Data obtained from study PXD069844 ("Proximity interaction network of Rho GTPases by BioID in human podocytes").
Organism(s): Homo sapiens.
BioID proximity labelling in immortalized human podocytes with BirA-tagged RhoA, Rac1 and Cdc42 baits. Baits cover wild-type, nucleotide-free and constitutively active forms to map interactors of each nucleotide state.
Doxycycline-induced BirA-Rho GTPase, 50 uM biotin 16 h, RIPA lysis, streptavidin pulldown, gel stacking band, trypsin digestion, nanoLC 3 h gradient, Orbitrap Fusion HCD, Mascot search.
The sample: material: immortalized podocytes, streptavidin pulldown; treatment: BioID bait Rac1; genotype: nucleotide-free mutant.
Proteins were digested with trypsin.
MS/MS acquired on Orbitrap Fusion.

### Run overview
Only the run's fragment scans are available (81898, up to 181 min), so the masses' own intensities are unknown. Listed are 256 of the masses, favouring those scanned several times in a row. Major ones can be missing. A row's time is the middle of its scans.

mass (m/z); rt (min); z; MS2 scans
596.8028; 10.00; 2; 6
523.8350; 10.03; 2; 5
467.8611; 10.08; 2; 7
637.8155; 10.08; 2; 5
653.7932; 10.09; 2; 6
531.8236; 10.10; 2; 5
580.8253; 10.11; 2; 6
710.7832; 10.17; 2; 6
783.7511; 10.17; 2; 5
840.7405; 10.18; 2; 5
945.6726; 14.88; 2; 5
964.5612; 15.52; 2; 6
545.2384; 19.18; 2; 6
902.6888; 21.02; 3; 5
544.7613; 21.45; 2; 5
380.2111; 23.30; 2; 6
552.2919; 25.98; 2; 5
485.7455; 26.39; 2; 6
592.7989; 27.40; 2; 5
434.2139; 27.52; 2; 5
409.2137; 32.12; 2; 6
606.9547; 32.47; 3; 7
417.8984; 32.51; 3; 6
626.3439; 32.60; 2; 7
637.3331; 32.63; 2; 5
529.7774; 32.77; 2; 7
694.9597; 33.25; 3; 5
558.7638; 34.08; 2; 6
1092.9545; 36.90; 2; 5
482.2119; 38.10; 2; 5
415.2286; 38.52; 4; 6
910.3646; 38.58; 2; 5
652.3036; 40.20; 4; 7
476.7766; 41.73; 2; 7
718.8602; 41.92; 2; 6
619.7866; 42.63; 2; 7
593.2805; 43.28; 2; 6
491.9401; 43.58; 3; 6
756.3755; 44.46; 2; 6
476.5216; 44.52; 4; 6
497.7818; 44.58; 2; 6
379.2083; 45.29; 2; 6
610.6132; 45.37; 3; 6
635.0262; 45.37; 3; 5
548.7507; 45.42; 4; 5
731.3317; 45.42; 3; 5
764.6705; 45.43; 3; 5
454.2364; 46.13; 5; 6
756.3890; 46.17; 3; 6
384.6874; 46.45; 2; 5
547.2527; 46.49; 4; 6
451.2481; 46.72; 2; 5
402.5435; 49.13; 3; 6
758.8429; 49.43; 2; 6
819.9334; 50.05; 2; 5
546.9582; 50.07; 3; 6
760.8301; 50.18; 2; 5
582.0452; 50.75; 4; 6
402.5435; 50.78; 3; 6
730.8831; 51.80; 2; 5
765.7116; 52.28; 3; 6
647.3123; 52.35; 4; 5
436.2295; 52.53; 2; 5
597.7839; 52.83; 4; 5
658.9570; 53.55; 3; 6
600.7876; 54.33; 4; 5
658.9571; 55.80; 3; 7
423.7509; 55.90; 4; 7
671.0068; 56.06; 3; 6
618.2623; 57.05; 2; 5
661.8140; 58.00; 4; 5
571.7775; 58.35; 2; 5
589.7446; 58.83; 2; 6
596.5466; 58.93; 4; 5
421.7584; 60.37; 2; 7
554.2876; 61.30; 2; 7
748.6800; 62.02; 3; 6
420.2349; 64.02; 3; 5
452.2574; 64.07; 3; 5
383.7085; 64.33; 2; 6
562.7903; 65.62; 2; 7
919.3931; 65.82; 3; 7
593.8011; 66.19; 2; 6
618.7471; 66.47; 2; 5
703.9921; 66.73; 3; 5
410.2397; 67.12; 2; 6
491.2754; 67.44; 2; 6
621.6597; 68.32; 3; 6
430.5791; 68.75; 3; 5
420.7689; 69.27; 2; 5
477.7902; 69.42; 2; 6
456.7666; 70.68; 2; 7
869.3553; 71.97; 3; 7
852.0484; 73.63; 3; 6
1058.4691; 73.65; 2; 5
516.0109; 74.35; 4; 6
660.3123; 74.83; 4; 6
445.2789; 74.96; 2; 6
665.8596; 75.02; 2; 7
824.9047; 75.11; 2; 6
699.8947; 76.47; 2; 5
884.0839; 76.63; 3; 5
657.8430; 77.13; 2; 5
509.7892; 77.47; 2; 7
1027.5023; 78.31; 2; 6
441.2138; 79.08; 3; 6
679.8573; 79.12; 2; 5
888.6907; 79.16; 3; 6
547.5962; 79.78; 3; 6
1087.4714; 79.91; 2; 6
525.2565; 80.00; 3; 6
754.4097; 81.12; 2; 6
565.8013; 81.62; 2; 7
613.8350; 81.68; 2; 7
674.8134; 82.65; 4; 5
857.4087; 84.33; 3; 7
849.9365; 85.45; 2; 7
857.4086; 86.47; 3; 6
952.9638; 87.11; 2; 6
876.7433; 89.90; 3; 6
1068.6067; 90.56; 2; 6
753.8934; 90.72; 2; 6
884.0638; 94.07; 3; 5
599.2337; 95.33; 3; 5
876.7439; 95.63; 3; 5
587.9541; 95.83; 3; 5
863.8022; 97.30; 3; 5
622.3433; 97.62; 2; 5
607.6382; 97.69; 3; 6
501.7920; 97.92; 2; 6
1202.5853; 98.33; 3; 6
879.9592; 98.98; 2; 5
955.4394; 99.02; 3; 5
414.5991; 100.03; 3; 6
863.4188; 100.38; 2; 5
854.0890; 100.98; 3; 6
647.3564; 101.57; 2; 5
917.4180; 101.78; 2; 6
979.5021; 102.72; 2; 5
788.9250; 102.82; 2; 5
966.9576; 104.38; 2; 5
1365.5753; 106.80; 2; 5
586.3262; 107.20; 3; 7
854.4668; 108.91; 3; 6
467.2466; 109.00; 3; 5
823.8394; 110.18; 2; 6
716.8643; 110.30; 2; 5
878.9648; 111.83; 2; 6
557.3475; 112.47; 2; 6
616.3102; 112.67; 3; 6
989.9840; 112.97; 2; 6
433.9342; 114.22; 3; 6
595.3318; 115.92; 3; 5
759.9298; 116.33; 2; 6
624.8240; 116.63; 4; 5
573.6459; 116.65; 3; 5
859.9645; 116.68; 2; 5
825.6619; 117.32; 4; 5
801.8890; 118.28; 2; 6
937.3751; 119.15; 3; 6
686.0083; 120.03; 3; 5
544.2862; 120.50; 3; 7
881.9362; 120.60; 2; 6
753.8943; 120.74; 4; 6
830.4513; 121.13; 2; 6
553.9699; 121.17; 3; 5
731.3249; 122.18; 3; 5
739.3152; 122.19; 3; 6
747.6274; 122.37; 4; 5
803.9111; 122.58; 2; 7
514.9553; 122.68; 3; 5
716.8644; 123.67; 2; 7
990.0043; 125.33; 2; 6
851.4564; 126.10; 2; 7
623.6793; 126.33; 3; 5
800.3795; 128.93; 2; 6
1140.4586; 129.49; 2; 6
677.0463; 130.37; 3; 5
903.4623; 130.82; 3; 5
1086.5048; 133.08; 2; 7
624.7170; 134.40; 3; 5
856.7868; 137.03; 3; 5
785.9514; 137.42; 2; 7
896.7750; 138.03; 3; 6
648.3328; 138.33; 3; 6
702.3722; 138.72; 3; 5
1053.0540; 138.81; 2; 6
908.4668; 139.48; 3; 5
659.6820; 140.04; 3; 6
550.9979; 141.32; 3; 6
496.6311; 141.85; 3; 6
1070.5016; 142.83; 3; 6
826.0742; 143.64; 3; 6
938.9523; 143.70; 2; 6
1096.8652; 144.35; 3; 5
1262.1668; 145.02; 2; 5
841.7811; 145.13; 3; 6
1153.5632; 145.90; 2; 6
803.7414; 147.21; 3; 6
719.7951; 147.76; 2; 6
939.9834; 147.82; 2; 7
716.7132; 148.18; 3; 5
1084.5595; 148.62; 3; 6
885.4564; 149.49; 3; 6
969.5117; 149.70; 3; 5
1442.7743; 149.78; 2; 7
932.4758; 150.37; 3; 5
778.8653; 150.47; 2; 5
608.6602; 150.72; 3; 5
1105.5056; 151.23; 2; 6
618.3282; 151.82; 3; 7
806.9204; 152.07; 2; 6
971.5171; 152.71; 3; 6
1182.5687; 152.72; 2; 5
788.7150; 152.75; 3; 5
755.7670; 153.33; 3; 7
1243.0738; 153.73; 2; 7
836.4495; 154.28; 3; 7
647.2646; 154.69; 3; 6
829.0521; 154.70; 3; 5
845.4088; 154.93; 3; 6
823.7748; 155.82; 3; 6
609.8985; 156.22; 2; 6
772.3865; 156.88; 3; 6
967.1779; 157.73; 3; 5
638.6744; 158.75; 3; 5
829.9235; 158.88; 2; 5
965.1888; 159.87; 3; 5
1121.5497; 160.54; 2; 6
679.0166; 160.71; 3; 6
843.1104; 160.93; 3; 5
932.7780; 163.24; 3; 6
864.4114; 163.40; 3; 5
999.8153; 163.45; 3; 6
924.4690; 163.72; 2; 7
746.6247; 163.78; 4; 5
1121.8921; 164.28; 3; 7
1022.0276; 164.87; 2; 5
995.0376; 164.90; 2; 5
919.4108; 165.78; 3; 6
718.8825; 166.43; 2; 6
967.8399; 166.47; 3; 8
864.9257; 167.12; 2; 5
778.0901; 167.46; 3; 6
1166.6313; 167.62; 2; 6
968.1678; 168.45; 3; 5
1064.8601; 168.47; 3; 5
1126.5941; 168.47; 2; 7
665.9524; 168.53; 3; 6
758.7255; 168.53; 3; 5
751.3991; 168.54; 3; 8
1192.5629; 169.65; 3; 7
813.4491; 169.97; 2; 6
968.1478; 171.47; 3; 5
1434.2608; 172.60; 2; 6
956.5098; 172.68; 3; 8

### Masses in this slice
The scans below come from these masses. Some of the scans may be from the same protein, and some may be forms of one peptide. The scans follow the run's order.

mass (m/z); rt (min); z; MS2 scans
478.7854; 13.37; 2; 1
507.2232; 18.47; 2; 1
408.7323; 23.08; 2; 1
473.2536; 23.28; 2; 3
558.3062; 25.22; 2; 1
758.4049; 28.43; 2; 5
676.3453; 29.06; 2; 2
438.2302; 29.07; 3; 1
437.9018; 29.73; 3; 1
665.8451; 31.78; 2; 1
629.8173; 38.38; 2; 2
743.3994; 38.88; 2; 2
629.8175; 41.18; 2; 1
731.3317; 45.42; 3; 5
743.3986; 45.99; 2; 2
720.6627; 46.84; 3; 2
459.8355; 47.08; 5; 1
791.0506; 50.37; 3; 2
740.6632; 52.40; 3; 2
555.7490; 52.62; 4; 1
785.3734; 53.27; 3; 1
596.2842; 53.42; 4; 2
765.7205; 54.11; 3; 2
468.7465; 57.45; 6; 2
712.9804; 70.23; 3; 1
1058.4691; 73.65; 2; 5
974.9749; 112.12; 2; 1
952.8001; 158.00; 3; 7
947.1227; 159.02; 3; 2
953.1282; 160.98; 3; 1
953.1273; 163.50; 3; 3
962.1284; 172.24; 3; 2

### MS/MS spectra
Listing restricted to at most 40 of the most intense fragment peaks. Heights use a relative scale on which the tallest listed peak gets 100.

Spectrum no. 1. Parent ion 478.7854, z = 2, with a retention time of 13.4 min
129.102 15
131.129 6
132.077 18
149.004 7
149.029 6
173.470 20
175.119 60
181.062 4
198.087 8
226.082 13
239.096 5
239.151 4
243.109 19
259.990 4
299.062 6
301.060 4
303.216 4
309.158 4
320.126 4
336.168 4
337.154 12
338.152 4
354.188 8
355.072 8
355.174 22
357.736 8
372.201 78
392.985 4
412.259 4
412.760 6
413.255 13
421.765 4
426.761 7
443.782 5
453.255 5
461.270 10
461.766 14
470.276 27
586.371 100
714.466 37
Fragment assignments:
ion	m/z
y1	175.119
y2	303.216
y4	586.371
y5	714.466
y5++	357.736
y6++	421.765
b2	243.109
y6-NH3++	413.255
b2-NH3	226.082
parent-NH3++	470.276
internal KPK(+58.01)	412.259
Top hit: NQKPK(+58.01)KR (likely)
From: Cell growth-regulating nucleolar protein (LYAR, Q9NX58), if the peptide is right

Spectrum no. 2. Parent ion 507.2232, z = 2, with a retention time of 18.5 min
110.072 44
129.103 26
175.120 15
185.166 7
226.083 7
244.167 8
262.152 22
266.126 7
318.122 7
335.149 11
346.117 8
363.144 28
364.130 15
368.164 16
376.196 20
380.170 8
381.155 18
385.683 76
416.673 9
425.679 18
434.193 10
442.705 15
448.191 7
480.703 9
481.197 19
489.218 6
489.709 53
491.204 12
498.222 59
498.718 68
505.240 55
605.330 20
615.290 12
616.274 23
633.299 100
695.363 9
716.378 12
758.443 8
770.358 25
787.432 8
Fragment assignments:
ion	m/z
y1	175.120
y2	262.152
y3	376.196
y4	505.240
y5	633.299
y6	770.358
y6++	385.683
y7++	442.705
b3	381.155
y5-H2O	615.290
y5-NH3	616.274
y7-NH3++	434.193
b2-H2O	226.083
b3-H2O	363.144
b3-NH3	364.130
b4-H2O	491.204
parent-H2O++	498.222
parent-NH3++	498.718
internal HQ	266.126
internal NHQ	380.170
H immonium	110.072
Top hit: ENHQENSR (confident)
From: Cell growth-regulating nucleolar protein (LYAR, Q9NX58)

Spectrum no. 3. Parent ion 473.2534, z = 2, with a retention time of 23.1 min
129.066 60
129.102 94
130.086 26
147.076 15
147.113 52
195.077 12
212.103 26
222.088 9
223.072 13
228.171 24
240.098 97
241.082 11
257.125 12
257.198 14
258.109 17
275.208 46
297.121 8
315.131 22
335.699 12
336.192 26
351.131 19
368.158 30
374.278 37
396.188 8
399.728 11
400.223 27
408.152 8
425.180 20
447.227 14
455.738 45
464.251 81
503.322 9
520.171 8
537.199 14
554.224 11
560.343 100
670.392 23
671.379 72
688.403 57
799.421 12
Fragment assignments:
ion	m/z
y1	147.113
y2	275.208
y3	374.278
y4	503.322
y5	560.343
y6	688.403
b2	258.109
y1-H2O	129.102
y1-NH3	130.086
y2-H2O	257.198
y6-H2O	670.392
y6-NH3	671.379
y6-H2O++	335.699
y6-NH3++	336.192
y7-H2O++	399.728
y7-NH3++	400.223
b2-H2O	240.098
b2-NH3	241.082
b3-H2O	368.158
b4-H2O	425.180
b5-H2O	554.224
parent-H2O++	464.251
internal VK	228.171
internal QQ	257.125
internal QGE-H2O	297.121
internal QGE	315.131
Top hit: EQQGEVKK (confident)
From: Cell growth-regulating nucleolar protein (LYAR, Q9NX58)

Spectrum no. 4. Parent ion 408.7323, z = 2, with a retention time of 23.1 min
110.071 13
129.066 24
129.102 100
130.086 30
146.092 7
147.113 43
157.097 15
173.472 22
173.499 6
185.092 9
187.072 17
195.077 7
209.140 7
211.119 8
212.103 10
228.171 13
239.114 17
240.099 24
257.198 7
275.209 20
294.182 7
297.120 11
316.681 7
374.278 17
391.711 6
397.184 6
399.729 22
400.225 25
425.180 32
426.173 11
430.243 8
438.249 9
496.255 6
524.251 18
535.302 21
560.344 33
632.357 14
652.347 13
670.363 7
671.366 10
Against scan 3, the neutral mass is about 129.04 Da lighter. Recurring here: that scan's y1, y2, y3 and y5.
Fragment assignments:
ion	m/z
y1	147.113
y2	275.209
y3	374.278
y5	560.344
b6	670.363
y1-H2O	129.102
y1-NH3	130.086
y2-H2O	257.198
b2-H2O	239.114
b2-NH3	240.099
b3-NH3	297.120
b4-H2O	425.180
b5-H2O	524.251
b6-H2O	652.347
parent-H2O++	399.729
parent-NH3++	400.225
internal GE	187.072
internal VK	228.171
Top hit: QQGEVKK (confident)
From: Cell growth-regulating nucleolar protein (LYAR, Q9NX58)

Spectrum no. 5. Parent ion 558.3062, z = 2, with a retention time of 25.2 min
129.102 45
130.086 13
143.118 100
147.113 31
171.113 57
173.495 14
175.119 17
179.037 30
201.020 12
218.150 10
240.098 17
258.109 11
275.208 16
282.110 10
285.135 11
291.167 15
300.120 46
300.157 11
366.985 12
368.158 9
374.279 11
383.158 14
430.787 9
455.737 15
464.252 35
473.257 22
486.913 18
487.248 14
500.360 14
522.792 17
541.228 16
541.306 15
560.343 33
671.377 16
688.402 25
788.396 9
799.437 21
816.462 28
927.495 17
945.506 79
Relative to scan 3, this peptide measures about 170.11 Da heavier. Shared peaks include scan 3's y1, y2, y3, y5 and y6.
Fragment assignments:
ion	m/z
y1	147.113
y2	275.208
y3	374.279
y5	560.343
y6	688.402
y7	816.462
y8	945.506
y8++	473.257
y9++	522.792
b2	171.113
b3	300.157
y1-H2O	129.102
y1-NH3	130.086
y6-NH3	671.377
y7-NH3	799.437
y8-H2O	927.495
y8-H2O++	464.252
a2	143.118
internal EQ-H2O	240.098
internal EQ	258.109
Top hit: AVEQQGEVKK (confident)
From: Cell growth-regulating nucleolar protein (LYAR, Q9NX58)

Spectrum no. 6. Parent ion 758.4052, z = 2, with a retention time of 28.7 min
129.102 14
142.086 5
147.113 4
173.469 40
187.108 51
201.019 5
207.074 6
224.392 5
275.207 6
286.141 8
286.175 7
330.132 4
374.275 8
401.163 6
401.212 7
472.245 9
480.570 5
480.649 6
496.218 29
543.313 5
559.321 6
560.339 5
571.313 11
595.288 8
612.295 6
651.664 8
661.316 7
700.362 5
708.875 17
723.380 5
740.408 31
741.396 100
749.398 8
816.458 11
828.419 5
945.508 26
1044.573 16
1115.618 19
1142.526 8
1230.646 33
Against scan 5, this peptide measures about 400.20 Da heavier. Recurring here: scan 5's y1, y2, y3, y5, y7 and y8. Moved by the same mass: that scan's b2 to 571.313 (b5 here), b3 to 700.362 (b6 here).
Fragment assignments:
ion	m/z
y1	147.113
y2	275.207
y3	374.275
y5	560.339
y7	816.458
y8	945.508
y9	1044.573
y10	1115.618
y11	1230.646
y12++	708.875
b2	286.175
b3	401.212
b4	472.245
b5	571.313
b6	700.362
b7	828.419
b10	1142.526
y1-H2O	129.102
y5-NH3	543.313
b11-H2O++	612.295
parent-H2O++	749.398
internal DAV	286.141
Top hit: VK(+58.01)DAVEQQGEVKK (likely)
From: Cell growth-regulating nucleolar protein (LYAR, Q9NX58), if the peptide is right

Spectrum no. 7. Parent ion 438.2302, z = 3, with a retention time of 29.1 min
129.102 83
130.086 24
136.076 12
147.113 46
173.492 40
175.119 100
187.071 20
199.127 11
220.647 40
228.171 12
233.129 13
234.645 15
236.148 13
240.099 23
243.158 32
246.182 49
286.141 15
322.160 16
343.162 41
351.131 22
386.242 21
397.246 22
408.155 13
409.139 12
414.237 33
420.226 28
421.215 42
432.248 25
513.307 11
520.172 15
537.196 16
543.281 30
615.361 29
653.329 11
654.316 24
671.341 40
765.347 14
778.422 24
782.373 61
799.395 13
Fragment assignments:
ion	m/z
y1	147.113
y2	246.182
y4	432.248
y5	543.281
y6	671.341
b2	228.171
b4	414.237
b5	513.307
y1-H2O	129.102
y1-NH3	130.086
y6-H2O	653.329
y6-NH3	654.316
y7-H2O	782.373
a4	386.242
internal DAV	286.141
Top hit: VKDAVEQQ(-17.03)GEVK (possible) or VKDAVEQ(-17.03)QGEVK (unlikely)
Positional isomers that this scan does not fully resolve.
From: Cell growth-regulating nucleolar protein (LYAR, Q9NX58), if the peptide is right

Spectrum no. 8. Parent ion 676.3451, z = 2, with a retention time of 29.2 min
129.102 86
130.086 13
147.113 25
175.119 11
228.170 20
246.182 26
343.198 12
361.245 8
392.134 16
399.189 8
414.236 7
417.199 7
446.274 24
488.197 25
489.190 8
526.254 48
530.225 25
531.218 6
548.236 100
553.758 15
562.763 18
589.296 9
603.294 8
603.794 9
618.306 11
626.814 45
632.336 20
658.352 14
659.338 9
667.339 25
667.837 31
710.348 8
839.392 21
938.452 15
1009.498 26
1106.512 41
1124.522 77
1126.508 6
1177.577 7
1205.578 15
Fragment assignments:
ion	m/z
y1	147.113
y2	246.182
y6	710.348
y7	839.392
y8	938.452
y9	1009.498
y10	1124.522
y10++	562.763
y11++	626.814
b2	228.170
b3	343.198
b4	414.236
b10	1106.512
b10++	553.758
b11	1205.578
b11++	603.294
y1-H2O	129.102
y1-NH3	130.086
y11-NH3++	618.306
a11	1177.577
parent-H2O++	667.339
parent-NH3++	667.837
b11++ iso1	603.794
Top hit: VKDAVEQQGEVK + a sodium ion in place of a proton (+21.982 Da) (site open) (probable)
From: Cell growth-regulating nucleolar protein (LYAR, Q9NX58)

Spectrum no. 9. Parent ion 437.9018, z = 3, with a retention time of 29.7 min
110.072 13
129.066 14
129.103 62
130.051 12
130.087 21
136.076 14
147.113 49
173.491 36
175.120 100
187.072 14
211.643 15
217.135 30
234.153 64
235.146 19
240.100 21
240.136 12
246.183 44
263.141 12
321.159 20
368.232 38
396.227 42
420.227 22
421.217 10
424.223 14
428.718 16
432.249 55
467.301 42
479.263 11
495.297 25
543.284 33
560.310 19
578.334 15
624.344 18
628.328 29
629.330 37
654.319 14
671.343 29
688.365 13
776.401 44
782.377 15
Fragment assignments:
ion	m/z
y1	147.113
y2	246.183
y4	432.249
y5	560.310
y6	688.365
b4	396.227
b5	495.297
b6	624.344
y1-H2O	129.103
y1-NH3	130.087
y5-NH3	543.284
y6-NH3	671.343
a4	368.232
a5	467.301
Top hit: VKD(-18.01)AVEQQGEVK (probable)
From: Cell growth-regulating nucleolar protein (LYAR, Q9NX58)

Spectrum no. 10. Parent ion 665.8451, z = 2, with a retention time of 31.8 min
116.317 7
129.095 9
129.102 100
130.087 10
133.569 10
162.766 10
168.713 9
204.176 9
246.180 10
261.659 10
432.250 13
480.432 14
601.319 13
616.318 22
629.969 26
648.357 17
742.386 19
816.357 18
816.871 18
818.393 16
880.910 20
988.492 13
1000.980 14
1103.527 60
Relative to scan 8, the neutral mass is about 21.00 Da lighter. Shared peaks include that scan's y2. Moved by the same mass, divided by the ion's charge: that scan's y7 to 818.393, y9 to 988.492, y10 to 1103.527, y11++ to 616.318.
Fragment assignments:
ion	m/z
y2	246.180
y4	432.250
y7	818.393
y9	988.492
y10	1103.527
y11++	616.318
y1-H2O	129.102
y1-NH3	130.087
Top hit: VKDAVEQQ(+0.98)GEVK (possible) or VKDAVEQ(+0.98)QGEVK (possible)
Positional isomers that this scan does not fully resolve.
From: Cell growth-regulating nucleolar protein (LYAR, Q9NX58)

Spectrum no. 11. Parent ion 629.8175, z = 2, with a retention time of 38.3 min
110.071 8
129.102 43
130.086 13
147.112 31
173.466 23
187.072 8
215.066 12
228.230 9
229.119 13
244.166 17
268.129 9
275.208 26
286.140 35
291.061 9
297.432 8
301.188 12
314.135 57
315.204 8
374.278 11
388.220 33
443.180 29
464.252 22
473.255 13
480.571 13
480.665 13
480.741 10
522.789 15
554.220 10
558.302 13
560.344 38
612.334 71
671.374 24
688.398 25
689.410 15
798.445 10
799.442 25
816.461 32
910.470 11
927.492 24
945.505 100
Relative to scan 5, the neutral mass is about 143.02 Da heavier. Shared peaks include scan 5's y2, y3, y5, y6, y7, y8, y8++ and y9++. Moved by the same mass: scan 5's b2 to 314.135 (b3 here), b3 to 443.180 (b4 here).
Fragment assignments:
ion	m/z
y1	147.112
y2	275.208
y3	374.278
y5	560.344
y6	688.398
y7	816.461
y8	945.505
y8++	473.255
y9++	522.789
y10++	558.302
b2	215.066
b3	314.135
b4	443.180
y1-H2O	129.102
y1-NH3	130.086
y6-NH3	671.374
y7-H2O	798.445
y7-NH3	799.442
y8-H2O	927.492
y8-H2O++	464.252
b5-NH3	554.220
a2	187.072
a3	286.140
internal VE	229.119
Top hit: (+27.99)-DAVEQQGEVKK (probable)
From: Cell growth-regulating nucleolar protein (LYAR, Q9NX58)

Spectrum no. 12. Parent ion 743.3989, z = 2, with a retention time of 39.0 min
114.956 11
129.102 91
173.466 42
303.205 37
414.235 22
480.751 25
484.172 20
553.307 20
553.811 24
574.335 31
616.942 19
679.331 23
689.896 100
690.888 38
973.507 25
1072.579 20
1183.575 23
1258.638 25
Fragment assignments:
ion	m/z
y2	303.205
y8	973.507
y9	1072.579
y11	1258.638
b4	414.235
b11	1183.575
y1-H2O	129.102
Top hit: VKDAVEQQGEVK(+27.99)K (possible)
From: Cell growth-regulating nucleolar protein (LYAR, Q9NX58), if the peptide is right

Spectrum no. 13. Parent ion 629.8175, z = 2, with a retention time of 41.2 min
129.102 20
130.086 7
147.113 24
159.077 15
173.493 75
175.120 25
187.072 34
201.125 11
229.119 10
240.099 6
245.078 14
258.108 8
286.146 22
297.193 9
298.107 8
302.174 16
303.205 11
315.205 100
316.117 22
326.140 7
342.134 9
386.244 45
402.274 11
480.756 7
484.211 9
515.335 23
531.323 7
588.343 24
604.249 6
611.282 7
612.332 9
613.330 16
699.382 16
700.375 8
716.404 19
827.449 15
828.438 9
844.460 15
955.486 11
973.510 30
Fragment assignments:
ion	m/z
y1	147.113
y2	303.205
y3	402.274
y4	531.323
y5	588.343
y6	716.404
y7	844.460
y8	973.510
b2	187.072
b3	286.146
y1-H2O	129.102
y1-NH3	130.086
y6-NH3	699.382
y7-NH3	827.449
y8-H2O	955.486
a2	159.077
Top hit: DAVEQQGEVK(+27.99)K (probable)
From: Cell growth-regulating nucleolar protein (LYAR, Q9NX58)

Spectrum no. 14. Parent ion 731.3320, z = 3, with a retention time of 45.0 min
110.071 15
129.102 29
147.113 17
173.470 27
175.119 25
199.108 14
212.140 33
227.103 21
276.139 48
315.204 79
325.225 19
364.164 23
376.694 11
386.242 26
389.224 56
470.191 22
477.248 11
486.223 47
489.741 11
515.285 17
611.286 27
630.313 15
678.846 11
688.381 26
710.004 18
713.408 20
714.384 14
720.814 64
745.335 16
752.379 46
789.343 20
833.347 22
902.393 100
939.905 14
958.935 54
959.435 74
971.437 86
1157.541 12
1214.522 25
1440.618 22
Fragment assignments:
ion	m/z
y1	147.113
y3	315.204
y4	386.242
y5	515.285
y6	630.313
y7	745.335
y9	971.437
y9++	486.223
y12	1214.522
y14	1440.618
y14++	720.814
y15++	789.343
y17++	902.393
y18++	958.935
b2	276.139
b3	389.224
b6	752.379
b6++	376.694
b8++	489.741
b11++	611.286
y1-H2O	129.102
b2-CH4SO	212.140
b3-CH4SO	325.225
b6-CH4SO	688.381
parent-CH4SO+++	710.004
internal PE-CO	199.108
internal PE	227.103
internal PEH	364.164
internal PEGGE	470.191
internal LPEH	477.248
H immonium	110.071
y18++ iso1	959.435
Top hit: M(+15.99)KLPEHPEGGEPEDDEAPAK (confident)
From: Cell growth-regulating nucleolar protein (LYAR, Q9NX58)

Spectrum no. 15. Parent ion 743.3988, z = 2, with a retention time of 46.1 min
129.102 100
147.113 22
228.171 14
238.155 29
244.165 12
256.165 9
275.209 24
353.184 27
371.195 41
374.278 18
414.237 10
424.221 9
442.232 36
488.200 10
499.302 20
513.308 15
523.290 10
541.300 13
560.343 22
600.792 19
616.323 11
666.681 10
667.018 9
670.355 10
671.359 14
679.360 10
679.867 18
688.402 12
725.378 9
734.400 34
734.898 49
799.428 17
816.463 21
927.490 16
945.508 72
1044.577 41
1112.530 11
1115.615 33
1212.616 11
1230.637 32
Against scan 11, this peptide measures about 227.16 Da heavier. Shared peaks include that scan's y1, y2, y3, y5, y6, y7 and y8. Moved by the same mass: that scan's b2 to 442.232 (b4 here), b3 to 541.300 (b5 here).
Fragment assignments:
ion	m/z
y1	147.113
y2	275.209
y3	374.278
y5	560.343
y6	688.402
y7	816.463
y8	945.508
y9	1044.577
y10	1115.615
y11	1230.637
y12++	679.867
b2	256.165
b3	371.195
b4	442.232
b5	541.300
b10	1112.530
b12++	670.355
y1-H2O	129.102
y7-NH3	799.428
y8-H2O	927.490
y11-H2O	1212.616
b2-H2O	238.155
b3-H2O	353.184
b4-H2O	424.221
b5-H2O	523.290
a2	228.171
a4	414.237
a5	513.308
parent-H2O++	734.400
parent-NH3++	734.898
Top hit: (+27.99)-VKDAVEQQGEVKK (probable)
From: Cell growth-regulating nucleolar protein (LYAR, Q9NX58)

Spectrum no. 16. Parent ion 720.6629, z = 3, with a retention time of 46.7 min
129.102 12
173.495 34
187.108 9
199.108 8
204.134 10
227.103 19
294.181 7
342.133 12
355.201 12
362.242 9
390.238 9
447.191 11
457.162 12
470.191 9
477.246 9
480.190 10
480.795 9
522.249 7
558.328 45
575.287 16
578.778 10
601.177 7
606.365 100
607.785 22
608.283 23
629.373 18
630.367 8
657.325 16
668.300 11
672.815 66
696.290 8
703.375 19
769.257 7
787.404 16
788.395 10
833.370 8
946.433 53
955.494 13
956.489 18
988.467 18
Fragment assignments:
ion	m/z
y2	204.134
y3	390.238
y5	558.328
y6	629.373
y9	988.467
y11++	607.785
b4	477.246
b9	946.433
b10++	522.249
y1-H2O	129.102
y2-NH3	187.108
y16-H2O++	833.370
internal PED	342.133
internal PAK(+58.01)	355.201
internal PEDD	457.162
internal PEGGE	470.191
y11++ iso1	608.283
Top hit: LPEHPEGGEPEDDEAPAK(+58.01)GK (possible)
From: Cell growth-regulating nucleolar protein (LYAR, Q9NX58), if the peptide is right

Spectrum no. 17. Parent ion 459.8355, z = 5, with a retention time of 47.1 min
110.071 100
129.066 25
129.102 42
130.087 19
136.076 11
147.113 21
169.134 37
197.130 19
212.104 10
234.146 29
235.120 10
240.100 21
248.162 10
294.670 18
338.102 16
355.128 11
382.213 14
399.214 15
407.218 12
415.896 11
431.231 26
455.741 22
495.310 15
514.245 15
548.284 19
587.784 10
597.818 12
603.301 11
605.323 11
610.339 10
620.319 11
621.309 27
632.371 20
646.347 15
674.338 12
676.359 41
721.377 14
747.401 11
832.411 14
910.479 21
Fragment assignments:
ion	m/z
y1	147.113
y2	248.162
y5	605.323
y6	676.359
y7++	407.218
y8	910.479
y8++	455.741
y10++	548.284
y11++	597.818
y12++	646.347
y12+++	431.231
y1-H2O	129.102
y1-NH3	130.087
b2-H2O	240.100
b3-H2O	355.128
internal PV-CO	169.134
internal PV	197.130
internal NP	212.104
internal HP	235.120
internal PVAN	382.213
internal QRPL	495.310
H immonium	110.071
Top hit: EQDQRPLHPVANPHAEIS(+27.99)TK (unlikely)
From: Cell growth-regulating nucleolar protein (LYAR, Q9NX58), if the peptide is right

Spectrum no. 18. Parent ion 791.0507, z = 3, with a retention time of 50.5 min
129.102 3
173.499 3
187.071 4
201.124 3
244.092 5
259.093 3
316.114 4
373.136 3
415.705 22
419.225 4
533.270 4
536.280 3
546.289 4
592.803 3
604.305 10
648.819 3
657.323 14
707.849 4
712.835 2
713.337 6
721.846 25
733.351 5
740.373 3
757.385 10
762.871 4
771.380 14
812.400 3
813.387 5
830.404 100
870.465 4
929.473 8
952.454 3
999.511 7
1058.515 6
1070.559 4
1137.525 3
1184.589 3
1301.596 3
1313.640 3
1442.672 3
Fragment assignments:
ion	m/z
y5	419.225
y6	533.270
y7	604.305
y8	733.351
y9	830.404
y9++	415.705
y10	929.473
y11	1058.515
y14	1301.596
b2++	129.102
b7	757.385
b8	870.465
b9	999.511
b10	1070.559
b12	1184.589
b12++	592.803
b13	1313.640
b13++	657.323
b14	1442.672
b14++	721.846
b15++	771.380
y9-H2O	812.400
y9-NH3	813.387
b13-NH3++	648.819
b14-H2O++	712.835
b14-NH3++	713.337
b15-NH3++	762.871
internal AD	187.071
internal GGE	244.092
internal EE	259.093
internal EAD	316.114
internal GGEE	373.136
Top hit: KKGQEADLEAGGEEVPEANGSAGK (confident)
From: Cell growth-regulating nucleolar protein (LYAR, Q9NX58)

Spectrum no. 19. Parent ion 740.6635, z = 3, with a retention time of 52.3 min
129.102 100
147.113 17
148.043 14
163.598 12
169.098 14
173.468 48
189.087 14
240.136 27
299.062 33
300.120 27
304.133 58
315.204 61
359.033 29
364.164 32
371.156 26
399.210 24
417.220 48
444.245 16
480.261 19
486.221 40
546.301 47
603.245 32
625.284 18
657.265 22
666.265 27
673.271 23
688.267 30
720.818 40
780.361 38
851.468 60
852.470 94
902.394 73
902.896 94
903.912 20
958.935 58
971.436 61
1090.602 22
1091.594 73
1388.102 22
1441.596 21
Fragment assignments:
ion	m/z
y1	147.113
y3	315.204
y9	971.436
y9++	486.221
y14++	720.818
y17++	902.394
y18++	958.935
b2	304.133
b3	417.220
b11++	625.284
y1-H2O	129.102
y7-H2O++	364.164
b2-CH4SO	240.136
b3-H2O	399.210
a1	148.043
y17++ iso1	902.896
Top hit: (+27.99)-M(+15.99)KLPEHPEGGEPEDDEAPAK (possible)
From: Cell growth-regulating nucleolar protein (LYAR, Q9NX58), if the peptide is right

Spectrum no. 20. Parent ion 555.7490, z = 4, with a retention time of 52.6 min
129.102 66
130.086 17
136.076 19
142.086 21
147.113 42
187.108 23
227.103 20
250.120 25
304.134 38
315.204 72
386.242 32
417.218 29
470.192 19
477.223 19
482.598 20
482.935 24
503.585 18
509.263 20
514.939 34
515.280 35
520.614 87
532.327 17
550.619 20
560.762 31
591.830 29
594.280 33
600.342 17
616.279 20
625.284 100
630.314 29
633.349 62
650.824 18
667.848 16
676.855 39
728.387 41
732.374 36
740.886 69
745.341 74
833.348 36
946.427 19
Compared with scan 14, the neutral mass is about 27.99 Da heavier. The peaks in common include scan 14's y1, y3, y4, y5, y6 and y7. Moved by the same mass, divided by the ion's charge: scan 14's b2 to 304.134, b3 to 417.218, b11++ to 625.284.
Fragment assignments:
ion	m/z
y1	147.113
y3	315.204
y4	386.242
y5	515.280
y6	630.314
y7	745.341
b2	304.134
b3	417.218
b10++	560.762
b11++	625.284
y1-H2O	129.102
y1-NH3	130.086
y9-H2O++	477.223
b11-H2O++	616.279
internal PEGGE	470.192
Top hit: (+27.99)-M(+15.99)KLPEHPEGGEPEDDEAPAK (probable)
From: Cell growth-regulating nucleolar protein (LYAR, Q9NX58)

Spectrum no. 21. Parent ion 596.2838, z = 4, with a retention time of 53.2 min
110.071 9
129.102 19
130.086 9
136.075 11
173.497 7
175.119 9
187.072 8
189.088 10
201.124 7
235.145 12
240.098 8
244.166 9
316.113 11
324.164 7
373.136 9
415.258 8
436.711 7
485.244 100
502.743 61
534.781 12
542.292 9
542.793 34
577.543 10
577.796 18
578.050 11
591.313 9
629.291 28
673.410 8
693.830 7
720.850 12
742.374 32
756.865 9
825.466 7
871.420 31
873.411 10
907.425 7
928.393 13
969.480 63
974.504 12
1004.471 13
Fragment assignments:
ion	m/z
y1	175.119
y9++	436.711
y10	969.480
y10++	485.244
y11++	534.781
y15++	720.850
b6	629.291
b7	742.374
b8	871.420
internal AD	187.072
internal EAD	316.113
internal GGEE	373.136
Top hit: KGQEADLEAGGEEVPEAN(-17.03)GSAGKR (unlikely)
From: Cell growth-regulating nucleolar protein (LYAR, Q9NX58), if the peptide is right

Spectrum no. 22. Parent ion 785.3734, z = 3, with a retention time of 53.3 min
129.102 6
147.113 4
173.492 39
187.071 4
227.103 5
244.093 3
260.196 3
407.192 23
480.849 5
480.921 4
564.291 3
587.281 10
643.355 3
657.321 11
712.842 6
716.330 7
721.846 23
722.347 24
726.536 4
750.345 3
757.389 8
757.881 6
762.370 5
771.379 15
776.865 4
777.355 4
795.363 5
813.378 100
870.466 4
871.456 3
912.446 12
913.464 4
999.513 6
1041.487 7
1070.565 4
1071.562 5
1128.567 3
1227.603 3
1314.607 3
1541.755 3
Against scan 18, this peptide measures about 17.03 Da lighter. Shared peaks include scan 18's b2++, b7, b8, b9, b10, b13++, b14++ and b15++. Moved by the same mass, divided by the ion's charge: scan 18's y7 to 587.281, y8 to 716.330, y9 to 813.378, y9++ to 407.192, y10 to 912.446.
Fragment assignments:
ion	m/z
y1	147.113
y7	587.281
y8	716.330
y9	813.378
y9++	407.192
y10	912.446
y11	1041.487
b2++	129.102
b7	757.389
b8	870.466
b9	999.513
b10	1070.565
b11++	564.291
b13++	657.321
b14++	721.846
b15	1541.755
b15++	771.379
y9-H2O	795.363
b14-H2O++	712.842
b15-H2O++	762.370
internal AD	187.071
internal PE	227.103
internal GGE	244.093
b14++ iso1	722.347
Top hit: KKGQEADLEAGGEEVPEAN(-17.03)GSAGK (likely)
From: Cell growth-regulating nucleolar protein (LYAR, Q9NX58), if the peptide is right

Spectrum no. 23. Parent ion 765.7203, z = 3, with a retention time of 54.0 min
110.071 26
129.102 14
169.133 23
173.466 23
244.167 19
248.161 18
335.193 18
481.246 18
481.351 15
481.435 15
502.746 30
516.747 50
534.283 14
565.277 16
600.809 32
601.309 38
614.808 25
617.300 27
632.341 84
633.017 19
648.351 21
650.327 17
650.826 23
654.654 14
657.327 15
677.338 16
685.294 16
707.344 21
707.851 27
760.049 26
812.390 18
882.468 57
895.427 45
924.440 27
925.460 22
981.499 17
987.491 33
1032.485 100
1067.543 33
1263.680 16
Fragment assignments:
ion	m/z
y2	248.161
y3	335.193
y6	648.351
y8	882.468
y10	1067.543
y10++	534.283
y12	1263.680
y12++	632.341
b5	685.294
b7	895.427
b8	1032.485
b8++	516.747
b9++	565.277
b10++	614.808
b11++	650.327
b12++	707.344
b16++	924.440
y1-H2O	129.102
parent-NH3+++	760.049
H immonium	110.071
b11++ iso1	650.826
b12++ iso1	707.851
Top hit: (+27.99)-EQDQRPLHPVANPHAEISTK (likely)
From: Cell growth-regulating nucleolar protein (LYAR, Q9NX58), if the peptide is right

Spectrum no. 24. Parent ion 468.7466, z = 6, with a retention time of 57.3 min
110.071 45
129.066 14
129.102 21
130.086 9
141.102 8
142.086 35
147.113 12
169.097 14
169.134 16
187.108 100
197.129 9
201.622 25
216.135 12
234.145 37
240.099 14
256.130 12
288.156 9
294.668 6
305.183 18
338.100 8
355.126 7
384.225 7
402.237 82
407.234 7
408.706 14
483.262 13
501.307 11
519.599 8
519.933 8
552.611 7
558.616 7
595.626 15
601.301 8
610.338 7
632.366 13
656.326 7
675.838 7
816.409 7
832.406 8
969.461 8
Fragment assignments:
ion	m/z
y1	147.113
y2	234.145
y3	305.183
y4	402.237
y4++	201.622
y5	501.307
y1-H2O	129.102
y1-NH3	130.086
y2-H2O	216.135
y3-NH3	288.156
y4-H2O	384.225
b2-H2O	240.099
b3-H2O	355.126
internal PA-CO	141.102
internal PA	169.097
internal PV-CO	169.134
internal PV	197.129
internal PAS	256.130
H immonium	110.071
Top hit: EQDQRPLHPVANPHAEISTK(+58.01)VPASK (unlikely)
From: Cell growth-regulating nucleolar protein (LYAR, Q9NX58), if the peptide is right

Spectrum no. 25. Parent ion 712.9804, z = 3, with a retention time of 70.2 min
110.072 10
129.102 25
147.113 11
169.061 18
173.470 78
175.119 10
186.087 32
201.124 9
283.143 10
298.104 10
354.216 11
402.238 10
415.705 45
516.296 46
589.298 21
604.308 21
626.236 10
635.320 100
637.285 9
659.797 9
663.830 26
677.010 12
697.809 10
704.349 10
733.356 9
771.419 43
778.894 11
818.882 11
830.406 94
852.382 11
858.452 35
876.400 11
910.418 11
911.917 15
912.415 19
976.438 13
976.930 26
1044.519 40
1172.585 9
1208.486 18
Fragment assignments:
ion	m/z
y1	147.113
y7	604.308
y8	733.356
y9	830.406
y9++	415.705
y15++	697.809
y17++	818.882
y18++	876.400
y19++	911.917
y20++	976.438
b2	186.087
b12	1208.486
y1-H2O	129.102
b2-NH3	169.061
b3-NH3	298.104
y19++ iso1	912.415
Top hit: GQEADLEAGGEEVPEANGSAGK plus a sodium ion in place of a proton (+21.982 Da), site not determined (possible)
From: Cell growth-regulating nucleolar protein (LYAR, Q9NX58), if the peptide is right

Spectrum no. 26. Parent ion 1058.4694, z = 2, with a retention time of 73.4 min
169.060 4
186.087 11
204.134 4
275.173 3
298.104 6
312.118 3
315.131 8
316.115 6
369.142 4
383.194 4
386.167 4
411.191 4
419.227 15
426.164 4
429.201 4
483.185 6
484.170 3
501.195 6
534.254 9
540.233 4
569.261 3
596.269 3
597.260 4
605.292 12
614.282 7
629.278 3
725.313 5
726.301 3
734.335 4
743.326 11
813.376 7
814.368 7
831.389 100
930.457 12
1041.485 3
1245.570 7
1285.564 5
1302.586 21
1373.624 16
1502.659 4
Fragment assignments:
ion	m/z
y2	204.134
y3	275.173
y5	419.227
y6	534.254
y7	605.292
y8	734.335
y9	831.389
y10	930.457
y13	1245.570
y14	1302.586
y15	1373.624
y16	1502.659
b2	186.087
b3	315.131
b4	386.167
b5	501.195
b6	614.282
b7	743.326
b8	814.368
b13	1285.564
y9-H2O	813.376
y11-H2O	1041.485
b2-NH3	169.060
b3-NH3	298.104
b4-NH3	369.142
b5-H2O	483.185
b5-NH3	484.170
b6-H2O	596.269
b6-NH3	597.260
b7-H2O	725.313
b7-NH3	726.301
internal EAD	316.115
internal EADL	429.201
Top hit: GQEADLEAGGEEVPEAN(+0.98)GSAGK (confident)
From: Cell growth-regulating nucleolar protein (LYAR, Q9NX58)

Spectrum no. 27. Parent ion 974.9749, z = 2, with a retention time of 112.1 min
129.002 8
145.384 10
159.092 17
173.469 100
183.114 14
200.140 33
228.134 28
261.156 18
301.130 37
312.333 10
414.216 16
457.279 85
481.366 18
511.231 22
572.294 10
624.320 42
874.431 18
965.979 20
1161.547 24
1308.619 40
Fragment assignments:
ion	m/z
y2	261.156
y4	457.279
y8	874.431
y11	1161.547
y12	1308.619
b2	228.134
b3	414.216
b4-NH3	511.231
b5-NH3	624.320
a2	200.140
parent-H2O++	965.979
internal WN	301.130
W immonium	159.092
Top hit: QVWNIFSEASNSEPVNK (probable)
From: Cell growth-regulating nucleolar protein (LYAR, Q9NX58)

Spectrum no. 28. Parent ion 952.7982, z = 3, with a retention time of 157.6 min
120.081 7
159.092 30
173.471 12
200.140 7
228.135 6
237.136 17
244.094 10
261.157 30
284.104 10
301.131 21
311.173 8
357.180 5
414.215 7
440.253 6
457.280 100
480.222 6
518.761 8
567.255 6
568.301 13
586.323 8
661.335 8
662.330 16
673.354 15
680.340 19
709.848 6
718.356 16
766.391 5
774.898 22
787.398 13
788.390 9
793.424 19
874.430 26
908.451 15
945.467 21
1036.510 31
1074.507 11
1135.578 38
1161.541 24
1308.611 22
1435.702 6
Against scan 27, this peptide measures about 907.44 Da heavier. Recurring here: scan 27's y2, y4, y8, y11 and y12. Moved by the same mass: that scan's b2 to 1135.578 (b10 here).
Fragment assignments:
ion	m/z
y2	261.157
y4	457.280
y5	586.323
y6	673.354
y7	787.398
y8	874.430
y9	945.467
y10	1074.507
y11	1161.541
y12	1308.611
b2	237.136
b4	480.222
b5	567.255
b6	680.340
b7	793.424
b8	908.451
b9	1036.510
b9++	518.761
b10	1135.578
b11++	661.335
b12	1435.702
b12++	718.356
b13++	774.898
y4-NH3	440.253
b6-H2O	662.330
b12-NH3++	709.848
b13-NH3++	766.391
internal QV-CO	200.140
internal QV	228.135
internal NE	244.094
internal WN	301.131
internal PVN	311.173
internal LDQ	357.180
internal QVW	414.215
F immonium	120.081
W immonium	159.092
Top hit: VHNESILDQVWNIFSEASNSEPVNK (confident)
From: Cell growth-regulating nucleolar protein (LYAR, Q9NX58)

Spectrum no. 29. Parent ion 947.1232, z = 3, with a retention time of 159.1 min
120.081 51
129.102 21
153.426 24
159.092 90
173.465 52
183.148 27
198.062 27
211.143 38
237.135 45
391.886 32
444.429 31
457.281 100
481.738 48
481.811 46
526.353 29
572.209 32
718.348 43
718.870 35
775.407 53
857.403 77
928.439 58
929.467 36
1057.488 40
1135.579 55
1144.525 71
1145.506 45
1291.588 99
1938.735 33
Fragment assignments:
ion	m/z
y4	457.281
y8	857.403
y9	928.439
y10	1057.488
y11	1144.525
y12	1291.588
b2	237.135
b10	1135.579
b12++	718.348
y1-H2O	129.102
b7-H2O	775.407
F immonium	120.081
W immonium	159.092
Top hit: VHNESILDQVWNIFSEASN(-17.03)SEPVNK (unlikely)
From: Cell growth-regulating nucleolar protein (LYAR, Q9NX58), if the peptide is right

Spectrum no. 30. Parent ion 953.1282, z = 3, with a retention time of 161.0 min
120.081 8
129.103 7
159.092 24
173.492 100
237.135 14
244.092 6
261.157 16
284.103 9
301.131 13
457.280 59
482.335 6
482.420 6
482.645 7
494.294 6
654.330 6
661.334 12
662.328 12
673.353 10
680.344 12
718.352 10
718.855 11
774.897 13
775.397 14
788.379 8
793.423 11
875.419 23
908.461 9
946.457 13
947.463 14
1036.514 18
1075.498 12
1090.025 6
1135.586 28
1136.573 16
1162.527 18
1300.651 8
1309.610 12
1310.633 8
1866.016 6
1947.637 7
Against scan 28, this peptide measures about 0.99 Da heavier. Recurring here: that scan's b9, b10, b11++, b12++, b13++, y2, y4 and y6. Shifted by that mass: that scan's y7 to 788.379, y8 to 875.419, y9 to 946.457, y10 to 1075.498, y11 to 1162.527.
Fragment assignments:
ion	m/z
y2	261.157
y4	457.280
y6	673.353
y7	788.379
y8	875.419
y9	946.457
y10	1075.498
y11	1162.527
y12	1309.610
b2	237.135
b6	680.344
b7	793.423
b8	908.461
b9	1036.514
b10	1135.586
b11++	661.334
b12++	718.352
b13++	774.897
y1-H2O	129.103
b6-H2O	662.328
parent-NH3+++	947.463
internal NE	244.092
internal WN	301.131
F immonium	120.081
W immonium	159.092
b12++ iso1	718.855
b13++ iso1	775.397
Top hit: VHNESILDQVWNIFSEASN(+0.98)SEPVNK (confident)
From: Cell growth-regulating nucleolar protein (LYAR, Q9NX58)

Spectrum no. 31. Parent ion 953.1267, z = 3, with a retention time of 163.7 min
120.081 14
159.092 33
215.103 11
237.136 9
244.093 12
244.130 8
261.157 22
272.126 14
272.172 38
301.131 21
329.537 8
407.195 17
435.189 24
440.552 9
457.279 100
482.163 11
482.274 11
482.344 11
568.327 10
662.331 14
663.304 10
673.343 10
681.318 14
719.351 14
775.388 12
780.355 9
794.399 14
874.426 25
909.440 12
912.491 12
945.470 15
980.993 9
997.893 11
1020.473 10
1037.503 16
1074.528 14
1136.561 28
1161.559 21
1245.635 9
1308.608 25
The same precursor as scan 30, but 3 min later. A modification may sit on another residue here, which would move the fragments between the two sites. Recurring here: scan 30's b2, y2, y4 and y6.
Fragment assignments:
ion	m/z
y2	261.157
y4	457.279
y6	673.343
y8	874.426
y9	945.470
y11	1161.559
y12	1308.608
b2	237.136
b6	681.318
b7	794.399
b8	909.440
b9	1037.503
b10	1136.561
b13++	775.388
y2-NH3	244.130
b6-H2O	663.304
b9-NH3	1020.473
internal DQ	244.093
internal WN	301.131
internal FSEA	435.189
F immonium	120.081
W immonium	159.092
Top hit: VHN(+0.98)ESILDQVWNIFSEASNSEPVNK (probable)
From: Cell growth-regulating nucleolar protein (LYAR, Q9NX58)

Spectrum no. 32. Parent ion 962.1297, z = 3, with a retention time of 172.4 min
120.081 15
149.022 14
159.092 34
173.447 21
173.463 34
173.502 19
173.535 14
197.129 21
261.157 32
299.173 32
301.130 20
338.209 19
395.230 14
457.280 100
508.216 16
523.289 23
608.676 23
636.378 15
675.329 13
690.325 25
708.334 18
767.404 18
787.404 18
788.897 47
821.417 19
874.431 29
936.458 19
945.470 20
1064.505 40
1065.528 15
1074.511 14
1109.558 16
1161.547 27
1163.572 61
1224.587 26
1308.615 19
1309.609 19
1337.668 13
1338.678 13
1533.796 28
Relative to scan 28, the neutral mass is about 27.99 Da heavier. Recurring here: scan 28's y2, y4, y7, y8, y9, y10, y11 and y12. Moved by the same mass: that scan's b4 to 508.216, b6 to 708.334, b7 to 821.417, b8 to 936.458, b9 to 1064.505.
Fragment assignments:
ion	m/z
y2	261.157
y4	457.280
y7	787.404
y8	874.431
y9	945.470
y10	1074.511
y11	1161.547
y12	1308.615
b4	508.216
b6	708.334
b7	821.417
b8	936.458
b9	1064.505
b10	1163.572
b11++	675.329
b13++	788.897
b6-H2O	690.325
internal PV	197.129
internal WN	301.130
F immonium	120.081
W immonium	159.092
y12 iso1	1309.609
Top hit: (+27.99)-VHNESILDQVWNIFSEASNSEPVNK (probable)
From: Cell growth-regulating nucleolar protein (LYAR, Q9NX58)

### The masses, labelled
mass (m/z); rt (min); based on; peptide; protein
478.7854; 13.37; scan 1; NQKPK(+58.01)KR (uncertain); LYAR, if the peptide is right
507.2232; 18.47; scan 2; ENHQENSR; LYAR
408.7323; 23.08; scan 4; QQGEVKK; LYAR
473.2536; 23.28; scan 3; EQQGEVKK; LYAR
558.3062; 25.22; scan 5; AVEQQGEVKK; LYAR
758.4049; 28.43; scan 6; VK(+58.01)DAVEQQGEVKK (uncertain); LYAR, if the peptide is right
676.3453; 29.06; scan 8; VKDAVEQQGEVK and a sodium ion in place of a proton (+21.982 Da), position not fixed by the fragments; LYAR
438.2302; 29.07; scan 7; VKDAVEQQ(-17.03)GEVK (only a guess); LYAR, if the peptide is right
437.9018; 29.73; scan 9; VKD(-18.01)AVEQQGEVK; LYAR
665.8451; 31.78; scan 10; VKDAVEQQ(+0.98)GEVK (site uncertain); LYAR
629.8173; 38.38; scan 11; (+27.99)-DAVEQQGEVKK; LYAR
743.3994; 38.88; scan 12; VKDAVEQQGEVK(+27.99)K (only a guess); LYAR, if the peptide is right
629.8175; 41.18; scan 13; DAVEQQGEVK(+27.99)K; LYAR
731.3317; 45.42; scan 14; M(+15.99)KLPEHPEGGEPEDDEAPAK; LYAR
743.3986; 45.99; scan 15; (+27.99)-VKDAVEQQGEVKK; LYAR
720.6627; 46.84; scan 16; LPEHPEGGEPEDDEAPAK(+58.01)GK (only a guess); LYAR, if the peptide is right
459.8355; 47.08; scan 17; EQDQRPLHPVANPHAEIS(+27.99)TK (only a guess); LYAR, if the peptide is right
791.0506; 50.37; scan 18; KKGQEADLEAGGEEVPEANGSAGK; LYAR
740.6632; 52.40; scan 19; (+27.99)-M(+15.99)KLPEHPEGGEPEDDEAPAK (only a guess); LYAR, if the peptide is right
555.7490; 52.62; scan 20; (+27.99)-M(+15.99)KLPEHPEGGEPEDDEAPAK; LYAR
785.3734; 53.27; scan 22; KKGQEADLEAGGEEVPEAN(-17.03)GSAGK (uncertain); LYAR, if the peptide is right
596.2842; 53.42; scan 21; KGQEADLEAGGEEVPEAN(-17.03)GSAGKR (only a guess); LYAR, if the peptide is right
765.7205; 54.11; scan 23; (+27.99)-EQDQRPLHPVANPHAEISTK (uncertain); LYAR, if the peptide is right
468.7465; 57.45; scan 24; EQDQRPLHPVANPHAEISTK(+58.01)VPASK (only a guess); LYAR, if the peptide is right
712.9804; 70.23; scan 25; GQEADLEAGGEEVPEANGSAGK + a sodium ion in place of a proton (+21.982 Da) (site open) (only a guess); LYAR, if the peptide is right
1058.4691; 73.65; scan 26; GQEADLEAGGEEVPEAN(+0.98)GSAGK; LYAR
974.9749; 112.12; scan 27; QVWNIFSEASNSEPVNK; LYAR
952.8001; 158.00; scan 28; VHNESILDQVWNIFSEASNSEPVNK; LYAR
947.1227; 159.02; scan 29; VHNESILDQVWNIFSEASN(-17.03)SEPVNK (only a guess); LYAR, if the peptide is right
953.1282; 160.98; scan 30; VHNESILDQVWNIFSEASN(+0.98)SEPVNK; LYAR
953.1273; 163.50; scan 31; VHN(+0.98)ESILDQVWNIFSEASNSEPVNK; LYAR
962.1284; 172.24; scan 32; (+27.99)-VHNESILDQVWNIFSEASNSEPVNK; LYAR

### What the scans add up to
- Scans 2, 3, 4, 5, 8, 9, 10, 11, 13, 14, 15, 18, 20, 26, 27, 28, 30, 31 and 32: 12 peptides of Cell growth-regulating nucleolar protein (LYAR, Q9NX58). These scans cover residues 124-148, 174-186, 209-216, 224-247 and 287-306 of its 379 residues. Scans 1, 6, 7, 12, 16, 17, 19, 21, 22, 23, 24, 25 and 29 may belong here too.